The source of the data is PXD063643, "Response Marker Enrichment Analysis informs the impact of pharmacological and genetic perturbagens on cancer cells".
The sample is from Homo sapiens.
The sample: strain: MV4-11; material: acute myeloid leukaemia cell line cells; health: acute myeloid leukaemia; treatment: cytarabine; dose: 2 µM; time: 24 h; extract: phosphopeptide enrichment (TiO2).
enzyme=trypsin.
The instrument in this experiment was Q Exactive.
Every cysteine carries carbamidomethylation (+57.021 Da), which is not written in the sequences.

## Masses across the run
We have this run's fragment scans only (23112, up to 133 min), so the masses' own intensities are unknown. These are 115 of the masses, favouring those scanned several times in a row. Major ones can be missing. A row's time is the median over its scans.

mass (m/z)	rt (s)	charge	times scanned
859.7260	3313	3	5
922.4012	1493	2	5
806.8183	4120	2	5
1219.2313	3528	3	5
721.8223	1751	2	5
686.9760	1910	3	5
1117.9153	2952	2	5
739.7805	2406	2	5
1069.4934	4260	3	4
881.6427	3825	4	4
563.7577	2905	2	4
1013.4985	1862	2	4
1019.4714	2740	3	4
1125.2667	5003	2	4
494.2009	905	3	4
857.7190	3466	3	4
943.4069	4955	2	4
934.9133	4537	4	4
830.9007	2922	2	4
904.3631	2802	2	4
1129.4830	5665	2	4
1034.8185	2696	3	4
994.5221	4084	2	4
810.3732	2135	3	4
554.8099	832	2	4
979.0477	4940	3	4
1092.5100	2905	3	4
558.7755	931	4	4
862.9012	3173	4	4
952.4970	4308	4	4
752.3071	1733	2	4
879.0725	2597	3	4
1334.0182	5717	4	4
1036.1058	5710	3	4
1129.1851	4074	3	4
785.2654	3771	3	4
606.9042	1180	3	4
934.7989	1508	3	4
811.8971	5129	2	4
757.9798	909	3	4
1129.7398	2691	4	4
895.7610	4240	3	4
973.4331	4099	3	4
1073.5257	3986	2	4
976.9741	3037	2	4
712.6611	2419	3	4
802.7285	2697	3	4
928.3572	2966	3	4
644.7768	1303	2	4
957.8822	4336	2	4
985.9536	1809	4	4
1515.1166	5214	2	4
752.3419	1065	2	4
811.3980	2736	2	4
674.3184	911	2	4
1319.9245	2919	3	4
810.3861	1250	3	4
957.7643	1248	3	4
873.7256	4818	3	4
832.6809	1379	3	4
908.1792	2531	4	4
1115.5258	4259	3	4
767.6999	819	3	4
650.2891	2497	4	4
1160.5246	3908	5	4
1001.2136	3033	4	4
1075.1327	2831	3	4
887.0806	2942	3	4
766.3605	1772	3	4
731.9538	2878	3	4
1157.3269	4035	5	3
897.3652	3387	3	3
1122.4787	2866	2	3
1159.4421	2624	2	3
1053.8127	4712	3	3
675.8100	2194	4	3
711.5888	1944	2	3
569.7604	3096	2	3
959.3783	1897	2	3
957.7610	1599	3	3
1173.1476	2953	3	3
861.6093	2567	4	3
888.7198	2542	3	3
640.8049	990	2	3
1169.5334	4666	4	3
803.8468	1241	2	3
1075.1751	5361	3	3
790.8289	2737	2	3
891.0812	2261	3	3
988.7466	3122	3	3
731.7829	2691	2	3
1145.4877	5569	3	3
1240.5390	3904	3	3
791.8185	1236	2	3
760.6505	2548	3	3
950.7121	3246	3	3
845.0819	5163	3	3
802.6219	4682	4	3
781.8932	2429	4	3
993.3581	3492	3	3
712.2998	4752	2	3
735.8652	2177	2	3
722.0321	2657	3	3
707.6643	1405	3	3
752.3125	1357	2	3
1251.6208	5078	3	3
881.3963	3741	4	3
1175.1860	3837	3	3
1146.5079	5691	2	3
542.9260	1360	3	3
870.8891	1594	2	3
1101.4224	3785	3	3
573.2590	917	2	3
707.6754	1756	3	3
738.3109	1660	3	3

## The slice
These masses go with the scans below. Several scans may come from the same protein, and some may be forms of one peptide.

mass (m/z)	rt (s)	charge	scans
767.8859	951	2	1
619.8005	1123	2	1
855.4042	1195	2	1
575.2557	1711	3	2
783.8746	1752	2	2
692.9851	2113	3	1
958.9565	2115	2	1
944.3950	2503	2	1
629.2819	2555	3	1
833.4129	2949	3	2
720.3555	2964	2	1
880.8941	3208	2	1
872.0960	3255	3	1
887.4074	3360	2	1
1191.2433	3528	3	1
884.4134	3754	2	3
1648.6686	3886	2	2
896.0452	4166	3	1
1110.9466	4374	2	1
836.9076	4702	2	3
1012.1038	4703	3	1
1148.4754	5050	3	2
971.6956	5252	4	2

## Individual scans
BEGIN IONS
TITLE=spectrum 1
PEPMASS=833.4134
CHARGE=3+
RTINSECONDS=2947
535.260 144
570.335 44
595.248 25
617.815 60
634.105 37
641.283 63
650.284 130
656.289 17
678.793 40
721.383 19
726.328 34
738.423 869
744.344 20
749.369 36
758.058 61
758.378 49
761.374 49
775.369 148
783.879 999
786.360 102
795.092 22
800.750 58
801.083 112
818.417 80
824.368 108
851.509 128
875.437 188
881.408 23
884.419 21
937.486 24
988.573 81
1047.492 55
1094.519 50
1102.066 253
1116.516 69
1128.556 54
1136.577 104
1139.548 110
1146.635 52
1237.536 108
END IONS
Best match: KS(+79.97)PTMEQAVQTASAHLPAPAAVGR
Confidence in the match: 85%
From: Protein LSM14 homolog A (LSM14A, Q8ND56)
Peak assignments: 738.423 [y8] | 1102.066 [y22^2+] | 775.369 [b15-H3PO4^2+] | 851.509 [y9] | 801.083 [prec-H3PO4^3+ 13C] | 824.368 [b15^2+] | 1136.577 [y23-H3PO4^2+] | 988.573 [y10] | 641.283 [b11^2+] | 800.750 [prec-H3PO4^3+] | 1146.635 [y12] | 570.335 [y6] | 937.486 [y19^2+]

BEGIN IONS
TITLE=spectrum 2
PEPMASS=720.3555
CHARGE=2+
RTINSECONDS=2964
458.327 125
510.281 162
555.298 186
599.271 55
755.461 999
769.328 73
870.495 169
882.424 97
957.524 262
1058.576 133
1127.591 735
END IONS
Best match: TIS(+79.97)TSDPAEVLVK
Confidence in the match: 85%
Alternatives: T(+79.97)ISTSDPAEVLVK [10%]
The peaks do not settle the modification site.
From: Protein LYRIC (MTDH, Q86UE4)
Peak assignments, assuming the first: 755.461 [y7] | 1127.591 [y11-H3PO4] | 957.524 [y9] | 870.495 [y8] | 1058.576 [y10] | 458.327 [y4]

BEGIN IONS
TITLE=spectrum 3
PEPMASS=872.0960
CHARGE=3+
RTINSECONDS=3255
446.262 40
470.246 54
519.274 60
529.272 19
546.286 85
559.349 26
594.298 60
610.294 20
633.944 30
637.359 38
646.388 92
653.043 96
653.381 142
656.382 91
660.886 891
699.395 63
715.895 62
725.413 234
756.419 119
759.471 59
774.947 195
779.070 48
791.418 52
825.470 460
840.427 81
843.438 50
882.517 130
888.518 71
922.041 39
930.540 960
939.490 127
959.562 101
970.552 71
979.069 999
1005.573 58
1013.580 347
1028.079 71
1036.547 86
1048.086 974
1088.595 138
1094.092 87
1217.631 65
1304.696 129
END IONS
Best match: SGGECS(+79.97)PPLTVEPPVRPLSATLNR
Confidence in the match: 90%
From: Transport and Golgi organization protein 1 homolog (MIA3, Q5JRA6)
Peak assignments: 979.069 [y18^2+] | 930.540 [y17^2+] | 660.886 [y12^2+] | 825.470 [y15^2+] | 1013.580 [y19-H3PO4^2+] | 725.413 [y13^2+] | 774.947 [y14^2+] | 970.552 [y18-NH3^2+] | 637.359 [internal-PPLTVE]

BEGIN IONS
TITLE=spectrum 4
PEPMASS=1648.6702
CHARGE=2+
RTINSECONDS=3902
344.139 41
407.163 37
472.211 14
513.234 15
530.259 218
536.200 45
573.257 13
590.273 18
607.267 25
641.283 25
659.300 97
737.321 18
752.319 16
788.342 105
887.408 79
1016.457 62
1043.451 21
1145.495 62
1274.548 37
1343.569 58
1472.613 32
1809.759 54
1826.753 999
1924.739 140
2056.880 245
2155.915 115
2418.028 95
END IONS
Best match: YQDEVFGGFVTEPQEES(+79.97)EEEVEEPEER
Confidence in the match: 99%
From: Ras GTPase-activating protein-binding protein 1 (G3BP1, Q13283)
Peak assignments: 1826.753 [y15-H3PO4] | 530.259 [y4] | 1924.739 [y15] | 2155.915 [y18-H3PO4] | 788.342 [y6] | 659.300 [y5] | 887.408 [y7] | 1145.495 [y9] | 1016.457 [y8] | 1343.569 [y11-H3PO4] | 536.200 [b4] | 1274.548 [y10] | 1472.613 [y12-H3PO4] | 1043.451 [b9] | 513.234 [y4-NH3]

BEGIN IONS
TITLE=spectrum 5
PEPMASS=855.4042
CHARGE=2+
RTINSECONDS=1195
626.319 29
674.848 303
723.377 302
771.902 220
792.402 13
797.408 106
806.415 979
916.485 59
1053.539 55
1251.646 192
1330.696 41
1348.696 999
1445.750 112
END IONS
Best match: S(+79.97)PPPPTHSTQLGAPSR
Confidence in the match: 90%
From: Myocyte-specific enhancer factor 2D (MEF2D, Q14814)
Peak assignments: 1348.696 [y13] | 806.415 [prec-H3PO4^2+] | 674.848 [y13^2+] | 723.377 [y14^2+] | 771.902 [y15^2+] | 1251.646 [y12] | 1445.750 [y14] | 916.485 [y9] | 1053.539 [y10] | 1330.696 [y13-H2O] | 626.319 [y12^2+]

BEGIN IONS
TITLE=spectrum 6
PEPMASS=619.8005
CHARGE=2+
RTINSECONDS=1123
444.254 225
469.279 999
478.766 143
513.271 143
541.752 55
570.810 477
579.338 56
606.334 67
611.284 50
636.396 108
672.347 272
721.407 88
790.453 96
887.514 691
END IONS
Best match: SPS(+79.97)PALHPPQK
Confidence in the match: 90%
Alternatives: S(+79.97)PSPALHPPQK [10%]
The peaks do not settle the modification site.
From: 3'-5' RNA helicase YTHDC2 (YTHDC2, Q9H6S0)
Peak assignments, assuming the first: 469.279 [y4] | 887.514 [y8] | 570.810 [prec-H3PO4^2+] | 672.347 [b7-H3PO4] | 444.254 [y8^2+] | 478.766 [y9-H3PO4^2+] | 790.453 [y7] | 606.334 [y5] | 611.284 [prec-NH3^2+]

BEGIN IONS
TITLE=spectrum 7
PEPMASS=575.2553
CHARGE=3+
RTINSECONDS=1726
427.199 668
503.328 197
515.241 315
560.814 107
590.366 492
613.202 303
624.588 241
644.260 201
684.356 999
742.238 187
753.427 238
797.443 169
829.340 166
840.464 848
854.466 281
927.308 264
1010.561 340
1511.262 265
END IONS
Best match: RSS(+79.97)SDEQGLSYSSLK
Confidence in the match: 35%
Alternatives: RS(+79.97)SSDEQGLSYSSLK [30%]; RSSS(+79.97)DEQGLSYSSLK [25%]
The peaks do not settle the modification site.
From: Interleukin-1 receptor accessory protein (IL1RAP, Q9NPH3)
Peak assignments, assuming the first: 684.356 [y6] | 515.241 [b10-H3PO4^2+] | 613.202 [b5] | 854.466 [y8] | 927.308 [b8] | 644.260 [b6-H3PO4] | 742.238 [b6] | 797.443 [y7] | 829.340 [b8-H3PO4]

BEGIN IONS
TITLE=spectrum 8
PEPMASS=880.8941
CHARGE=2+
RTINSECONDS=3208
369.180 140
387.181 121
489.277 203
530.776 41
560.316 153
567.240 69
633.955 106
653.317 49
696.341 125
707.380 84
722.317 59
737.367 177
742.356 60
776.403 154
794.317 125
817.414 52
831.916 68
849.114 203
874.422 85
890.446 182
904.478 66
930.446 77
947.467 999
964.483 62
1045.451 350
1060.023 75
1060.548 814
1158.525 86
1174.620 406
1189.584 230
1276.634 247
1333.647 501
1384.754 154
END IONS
Best match: ESIGSELGNS(+79.97)FASNIR
Confidence in the match: 99%
From: Zinc finger MYM-type protein 4 (ZMYM4, Q5VZL5)
Peak assignments: 947.467 [y9-H3PO4] | 1060.548 [y10-H3PO4] | 1333.647 [y13-H3PO4] | 1045.451 [y9] | 1276.634 [y12-H3PO4] | 1189.584 [y11-H3PO4] | 489.277 [y4] | 890.446 [y8-H3PO4] | 776.403 [y7-H3PO4] | 560.316 [y5] | 369.180 [b4-H2O] | 387.181 [b4] | 1158.525 [y10] | 707.380 [y6] | 831.916 [prec-H3PO4^2+] | 530.776 [y10-H3PO4^2+]

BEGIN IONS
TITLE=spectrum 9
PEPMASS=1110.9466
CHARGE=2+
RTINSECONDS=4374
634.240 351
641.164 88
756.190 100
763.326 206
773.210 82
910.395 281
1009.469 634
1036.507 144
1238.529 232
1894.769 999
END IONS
Best match: KGGEFDEFVNDDT(+79.97)DDDLPI
Confidence in the match: 90%
From: RNA polymerase-associated protein CTR9 homolog (CTR9, Q6PD62)
Peak assignments: 1894.769 [b17-H3PO4] | 1009.469 [b9] | 910.395 [b8] | 1238.529 [b11] | 763.326 [b7]

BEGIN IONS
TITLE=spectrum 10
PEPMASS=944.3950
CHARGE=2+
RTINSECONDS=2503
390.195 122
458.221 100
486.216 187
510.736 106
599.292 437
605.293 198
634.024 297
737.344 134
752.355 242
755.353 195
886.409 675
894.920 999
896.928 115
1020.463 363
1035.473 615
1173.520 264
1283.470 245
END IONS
Best match: HSGGFLSS(+79.97)PADFSQENK
Confidence in the match: 80%
Alternatives: HSGGFLS(+79.97)SPADFSQENK [10%]
The peaks do not settle the modification site.
From: Lysine-specific demethylase 3B (KDM3B, Q7LBC6)
Peak assignments, assuming the first: 1035.473 [y9] | 599.292 [b6] | 752.355 [y6] | 605.293 [y5] | 755.353 [b8-H3PO4] | 486.216 [b5] | 390.195 [y3]

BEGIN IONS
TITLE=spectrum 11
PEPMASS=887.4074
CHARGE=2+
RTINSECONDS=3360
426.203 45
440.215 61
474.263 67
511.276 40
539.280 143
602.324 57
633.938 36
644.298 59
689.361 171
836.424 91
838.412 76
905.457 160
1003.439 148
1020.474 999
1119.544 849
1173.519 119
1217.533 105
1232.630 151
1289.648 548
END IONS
Best match: VGTEGLVDS(+79.97)FSQGLER
Confidence in the match: 99%
From: Serine/threonine-protein phosphatase 6 regulatory subunit 2 (PPP6R2, O75170)
Peak assignments: 1020.474 [y9-H3PO4] | 1119.544 [y10-H3PO4] | 1289.648 [y12-H3PO4] | 689.361 [y6] | 905.457 [y8-H3PO4] | 1232.630 [y11-H3PO4] | 1003.439 [y8] | 539.280 [b6-H2O] | 1217.533 [y10] | 836.424 [y7] | 838.412 [prec-H3PO4^2+] | 474.263 [y4] | 602.324 [y5] | 426.203 [b5-H2O]

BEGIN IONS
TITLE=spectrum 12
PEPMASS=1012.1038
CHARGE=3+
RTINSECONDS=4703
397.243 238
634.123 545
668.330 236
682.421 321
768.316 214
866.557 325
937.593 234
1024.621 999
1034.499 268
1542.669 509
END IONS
Best match: S(+79.97)QASMVINS(+79.97)DTDDEEEVSAALTLAHLK
Confidence in the match: 15%
Alternatives: S(+79.97)QAS(+79.97)MVINSDTDDEEEVSAALTLAHLK [10%]; SQAS(+79.97)MVINS(+79.97)DTDDEEEVSAALTLAHLK [10%]; S(+79.97)QASMVINSDT(+79.97)DDEEEVSAALTLAHLK [10%]
The peaks do not settle the modification site.
From: Mediator of DNA damage checkpoint protein 1 (MDC1, Q14676), if the peptide is right
Peak assignments, assuming the first: 1024.621 [y10] | 866.557 [y8] | 682.421 [y6] | 937.593 [y9]

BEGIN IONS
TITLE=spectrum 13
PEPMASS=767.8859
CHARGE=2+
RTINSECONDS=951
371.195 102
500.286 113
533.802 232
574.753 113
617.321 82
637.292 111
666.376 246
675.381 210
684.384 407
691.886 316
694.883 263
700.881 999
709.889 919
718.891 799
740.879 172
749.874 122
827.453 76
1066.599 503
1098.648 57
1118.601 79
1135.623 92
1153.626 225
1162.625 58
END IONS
Best match: S(+79.97)PVSTRPLPSASQK
Confidence in the match: 55%
Alternatives: SPVST(+79.97)RPLPSASQK [25%]; SPVS(+79.97)TRPLPSASQK [5%]
The peaks do not settle the modification site.
From: Protein LSM14 homolog A (LSM14A, Q8ND56)
Peak assignments, assuming the first: 718.891 [prec-H3PO4^2+] | 1066.599 [y10-H2O] | 684.384 [y13^2+] | 533.802 [y10-H2O^2+] | 1153.626 [y11-H2O] | 675.381 [y13-H2O^2+] | 617.321 [y6] | 827.453 [y8] | 1162.625 [b12-H3PO4]

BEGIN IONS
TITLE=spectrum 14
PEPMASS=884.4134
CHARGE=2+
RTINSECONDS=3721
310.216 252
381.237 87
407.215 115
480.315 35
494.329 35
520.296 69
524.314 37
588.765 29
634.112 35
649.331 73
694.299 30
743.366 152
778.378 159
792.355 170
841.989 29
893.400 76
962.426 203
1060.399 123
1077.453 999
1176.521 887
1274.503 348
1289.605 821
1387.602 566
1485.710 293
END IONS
Best match: ALPVLVDS(+79.97)DEEIMTR
Confidence in the match: 99%
From: Transmembrane protein 87B (TMEM87B, Q96K49)
Peak assignments: 1077.453 [y9-H3PO4] | 1176.521 [y10-H3PO4] | 1289.605 [y11-H3PO4] | 1387.602 [y11] | 1274.503 [y10] | 1485.710 [y13-H3PO4] | 310.216 [internal-LPV] | 962.426 [y8-H3PO4] | 792.355 [y13^2+] | 778.378 [y6] | 743.366 [y13-H3PO4^2+] | 1060.399 [y8] | 893.400 [y7] | 649.331 [y5] | 520.296 [y4] | 494.329 [b5] | 694.299 [y11^2+] | 588.765 [y10-H3PO4^2+]

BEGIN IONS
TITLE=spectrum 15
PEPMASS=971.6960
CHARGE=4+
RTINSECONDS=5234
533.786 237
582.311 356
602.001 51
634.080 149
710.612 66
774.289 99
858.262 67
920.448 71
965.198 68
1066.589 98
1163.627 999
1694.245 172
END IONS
Best match: SVNEDDNPPS(+79.97)PIGGDMMDSLISQLQPPPQQQPFPK
Confidence in the match: 40%
Alternatives: SVNEDDNPPSPIGGDMMDSLIS(+79.97)QLQPPPQQQPFPK [10%]; SVNEDDNPPSPIGGDMMDS(+79.97)LISQLQPPPQQQPFPK [10%]
The peaks do not settle the modification site.
From: Mediator of RNA polymerase II transcription subunit 14 (MED14, O60244), if the peptide is right
Peak assignments, assuming the first: 1163.627 [y10] | 582.311 [y10^2+] | 533.786 [y9^2+] | 774.289 [b7] | 1066.589 [y9]

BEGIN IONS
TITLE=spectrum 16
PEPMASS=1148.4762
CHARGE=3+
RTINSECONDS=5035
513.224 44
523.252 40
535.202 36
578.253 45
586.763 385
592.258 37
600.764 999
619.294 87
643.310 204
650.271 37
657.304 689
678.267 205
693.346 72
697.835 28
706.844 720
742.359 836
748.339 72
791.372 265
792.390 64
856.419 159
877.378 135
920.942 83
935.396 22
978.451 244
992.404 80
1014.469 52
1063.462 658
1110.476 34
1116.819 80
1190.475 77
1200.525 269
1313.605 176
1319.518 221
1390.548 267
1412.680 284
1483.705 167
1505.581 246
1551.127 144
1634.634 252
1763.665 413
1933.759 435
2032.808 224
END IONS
Best match: unidentified

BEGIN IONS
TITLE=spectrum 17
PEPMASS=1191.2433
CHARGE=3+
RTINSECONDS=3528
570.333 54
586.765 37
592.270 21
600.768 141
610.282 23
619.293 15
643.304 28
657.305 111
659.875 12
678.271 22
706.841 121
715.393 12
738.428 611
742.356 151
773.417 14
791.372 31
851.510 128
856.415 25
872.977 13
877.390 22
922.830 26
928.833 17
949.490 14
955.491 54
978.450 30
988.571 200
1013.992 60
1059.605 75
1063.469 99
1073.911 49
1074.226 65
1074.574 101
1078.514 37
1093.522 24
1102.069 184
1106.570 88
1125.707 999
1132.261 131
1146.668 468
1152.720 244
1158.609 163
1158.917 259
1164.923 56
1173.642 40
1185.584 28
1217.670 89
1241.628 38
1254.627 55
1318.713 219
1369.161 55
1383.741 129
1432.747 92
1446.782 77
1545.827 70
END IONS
Against scan 1, this peptide measures about 1073.49 Da heavier. Shared peaks include that scan's y6, y8, y9, y10 and y22^2+.
Best match: SS(+79.97)PQLDPLRKS(+79.97)PTMEQAVQTASAHLPAPAAVGR
Confidence in the match: 60%
Alternatives: S(+79.97)SPQLDPLRKS(+79.97)PTMEQAVQTASAHLPAPAAVGR [30%]
The peaks do not settle the modification site.
From: Protein LSM14 homolog A (LSM14A, Q8ND56)
Peak assignments, assuming the first: 738.428 [y8] | 1318.713 [y14] | 988.571 [y10] | 1102.069 [y22^2+] | 1383.741 [y27-H3PO4^2+] | 851.510 [y9] | 1063.469 [b18^2+] | 1432.747 [y27^2+] | 1217.670 [y13] | 1106.570 [y31^3+] | 1446.782 [y15] | 1059.605 [y11] | 1545.827 [y16] | 570.333 [y6] | 1078.514 [b19-H3PO4^2+] | 1185.584 [y23^2+] | 610.282 [b6-H3PO4] | 773.417 [y16^2+] | 872.977 [y18^2+] | 659.875 [y14^2+] | 715.393 [y15-NH3^2+]

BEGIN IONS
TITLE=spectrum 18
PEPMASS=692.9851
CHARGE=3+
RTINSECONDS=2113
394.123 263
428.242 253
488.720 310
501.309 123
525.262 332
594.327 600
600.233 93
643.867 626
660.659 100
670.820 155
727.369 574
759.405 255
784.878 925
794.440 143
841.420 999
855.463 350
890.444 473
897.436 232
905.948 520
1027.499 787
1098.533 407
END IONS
Best match: S(+79.97)VELDLNQAHMEETPKR
Confidence in the match: 99%
From: Maternal embryonic leucine zipper kinase (MELK, Q14680)
Peak assignments: 841.420 [y14^2+] | 784.878 [y13^2+] | 1027.499 [y8] | 727.369 [y12^2+] | 905.948 [y15^2+] | 890.444 [y7] | 1098.533 [y9] | 759.405 [y6] | 897.436 [y15-NH3^2+] | 670.820 [y11^2+] | 501.309 [y4]

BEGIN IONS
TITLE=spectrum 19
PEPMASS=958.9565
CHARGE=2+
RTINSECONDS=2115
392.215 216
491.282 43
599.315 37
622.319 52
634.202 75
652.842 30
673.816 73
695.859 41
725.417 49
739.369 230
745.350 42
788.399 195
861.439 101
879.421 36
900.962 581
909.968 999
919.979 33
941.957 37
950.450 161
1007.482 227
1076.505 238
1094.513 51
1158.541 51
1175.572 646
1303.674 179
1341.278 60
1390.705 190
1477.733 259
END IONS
Best match: ELVSSKVS(+79.97)GAQEMVSSAK
Confidence in the match: 65%
Alternatives: ELVSS(+79.97)KVSGAQEMVSSAK [30%]
The peaks do not settle the modification site.
From: Perilipin-3 (PLIN3, O60664)
Peak assignments, assuming the first: 909.968 [prec-H3PO4^2+] | 1175.572 [y12-H3PO4] | 1477.733 [y15-H3PO4] | 1076.505 [y11-H3PO4] | 739.369 [y15-H3PO4^2+] | 1007.482 [y10] | 392.215 [y4] | 1390.705 [y14-H3PO4] | 1303.674 [y13-H3PO4] | 950.450 [y9] | 622.319 [y6] | 725.417 [b7-H2O] | 491.282 [y5] | 695.859 [y14-H3PO4^2+] | 599.315 [b12-H3PO4^2+] | 879.421 [y8]

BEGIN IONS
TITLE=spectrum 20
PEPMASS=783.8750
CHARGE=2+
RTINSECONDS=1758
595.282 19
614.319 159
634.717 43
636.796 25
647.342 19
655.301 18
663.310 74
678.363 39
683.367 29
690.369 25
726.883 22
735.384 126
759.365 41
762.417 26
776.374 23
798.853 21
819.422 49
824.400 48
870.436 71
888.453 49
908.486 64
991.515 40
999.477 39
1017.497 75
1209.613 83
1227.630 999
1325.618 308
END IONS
Best match: not identified

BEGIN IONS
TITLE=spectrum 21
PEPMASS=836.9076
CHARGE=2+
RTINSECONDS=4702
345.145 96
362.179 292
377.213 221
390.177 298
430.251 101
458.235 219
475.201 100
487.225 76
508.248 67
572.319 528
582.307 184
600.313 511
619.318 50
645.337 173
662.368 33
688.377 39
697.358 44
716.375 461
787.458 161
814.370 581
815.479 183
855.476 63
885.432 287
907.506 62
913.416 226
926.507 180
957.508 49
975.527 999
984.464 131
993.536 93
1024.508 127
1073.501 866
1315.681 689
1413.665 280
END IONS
Best match: GAGGFPLPPLS(+79.97)PGGGAVAA
Confidence in the match: 90%
From: SWI/SNF-related matrix-associated actin-dependent regulator of chromatin subfamily D member 2 (SMARCD2, Q92925)
Peak assignments: 975.527 [y12-H3PO4] | 1073.501 [y12] | 1315.681 [b16-H3PO4] | 572.319 [a7] | 600.313 [b7] | 390.177 [b5] | 362.179 [a5] | 1413.665 [b16] | 582.307 [b7-H2O] | 487.225 [b6] | 907.506 [b10] | 697.358 [b8]

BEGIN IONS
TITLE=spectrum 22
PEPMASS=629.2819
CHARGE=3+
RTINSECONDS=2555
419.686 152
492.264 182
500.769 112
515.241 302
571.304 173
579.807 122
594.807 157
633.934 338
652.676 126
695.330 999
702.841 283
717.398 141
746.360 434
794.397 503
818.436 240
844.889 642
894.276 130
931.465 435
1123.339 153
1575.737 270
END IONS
Best match: VGS(+79.97)ASSEGSIHVAMGNFR
Confidence in the match: 85%
From: RAS protein activator like-3 (RASAL3, Q86YV0)
Peak assignments: 695.330 [y6] | 844.889 [y17-H3PO4^2+] | 794.397 [y7] | 931.465 [y8] | 746.360 [y14^2+] | 702.841 [y13^2+] | 594.807 [y11^2+]

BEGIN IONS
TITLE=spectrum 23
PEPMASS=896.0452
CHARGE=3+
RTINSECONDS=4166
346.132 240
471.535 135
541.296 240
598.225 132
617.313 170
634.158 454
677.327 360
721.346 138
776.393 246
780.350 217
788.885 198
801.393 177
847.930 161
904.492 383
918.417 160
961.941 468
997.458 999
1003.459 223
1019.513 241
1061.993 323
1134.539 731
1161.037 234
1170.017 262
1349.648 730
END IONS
Best match: SYSFEAS(+79.97)EEDLDVDDKVEELMR
Confidence in the match: 35%
Alternatives: S(+79.97)YSFEASEEDLDVDDKVEELMR [25%]; SYS(+79.97)FEASEEDLDVDDKVEELMR [20%]; SY(+79.97)SFEASEEDLDVDDKVEELMR [5%]
The peaks do not settle the modification site.
From: Homeobox-containing protein 1 (HMBOX1, Q6NT76)
Peak assignments, assuming the first: 1134.539 [y9] | 904.492 [y7] | 677.327 [y5] | 776.393 [y6] | 1019.513 [y8] | 788.885 [y13^2+] | 617.313 [y10^2+]

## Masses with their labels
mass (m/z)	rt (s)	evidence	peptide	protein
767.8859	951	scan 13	S(+79.97)PVSTRPLPSASQK (site uncertain)	LSM14A
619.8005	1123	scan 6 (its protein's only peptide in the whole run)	SPS(+79.97)PALHPPQK (site uncertain)	YTHDC2 (rests on one peptide)
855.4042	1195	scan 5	S(+79.97)PPPPTHSTQLGAPSR	MEF2D
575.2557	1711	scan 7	RSS(+79.97)SDEQGLSYSSLK (site uncertain)	IL1RAP
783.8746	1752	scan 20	no label	-
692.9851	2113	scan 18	S(+79.97)VELDLNQAHMEETPKR	MELK
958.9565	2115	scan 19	ELVSSKVS(+79.97)GAQEMVSSAK (site uncertain)	PLIN3
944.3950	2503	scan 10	HSGGFLSS(+79.97)PADFSQENK (site uncertain)	KDM3B
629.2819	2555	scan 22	VGS(+79.97)ASSEGSIHVAMGNFR	RASAL3
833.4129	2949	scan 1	KS(+79.97)PTMEQAVQTASAHLPAPAAVGR	LSM14A
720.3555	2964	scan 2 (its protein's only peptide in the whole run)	TIS(+79.97)TSDPAEVLVK (site uncertain)	MTDH (rests on one peptide)
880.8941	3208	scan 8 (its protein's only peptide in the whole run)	ESIGSELGNS(+79.97)FASNIR	ZMYM4 (rests on one peptide)
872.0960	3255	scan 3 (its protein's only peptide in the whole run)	SGGECS(+79.97)PPLTVEPPVRPLSATLNR	MIA3 (rests on one peptide)
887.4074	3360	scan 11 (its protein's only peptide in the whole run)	VGTEGLVDS(+79.97)FSQGLER	PPP6R2 (rests on one peptide)
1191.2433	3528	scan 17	SS(+79.97)PQLDPLRKS(+79.97)PTMEQAVQTASAHLPAPAAVGR (site uncertain)	LSM14A
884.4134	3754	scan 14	ALPVLVDS(+79.97)DEEIMTR	TMEM87B
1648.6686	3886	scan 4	YQDEVFGGFVTEPQEES(+79.97)EEEVEEPEER	G3BP1
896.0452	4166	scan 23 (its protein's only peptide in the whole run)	SYSFEAS(+79.97)EEDLDVDDKVEELMR (site uncertain)	HMBOX1 (rests on one peptide)
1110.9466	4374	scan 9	KGGEFDEFVNDDT(+79.97)DDDLPI	CTR9
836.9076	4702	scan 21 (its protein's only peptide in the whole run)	GAGGFPLPPLS(+79.97)PGGGAVAA	SMARCD2 (rests on one peptide)
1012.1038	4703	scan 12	S(+79.97)QASMVINS(+79.97)DTDDEEEVSAALTLAHLK (only a guess)	MDC1, if the peptide is right
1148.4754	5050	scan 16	no label	-
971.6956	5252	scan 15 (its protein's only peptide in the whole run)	SVNEDDNPPS(+79.97)PIGGDMMDSLISQLQPPPQQQPFPK (only a guess)	MED14, if the peptide is right (rests on one peptide)

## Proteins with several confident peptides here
- Scans 1, 13 and 17: 3 peptides of Protein LSM14 homolog A (LSM14A, Q8ND56). These scans cover residues 182-214 and 216-229 of its 463 residues.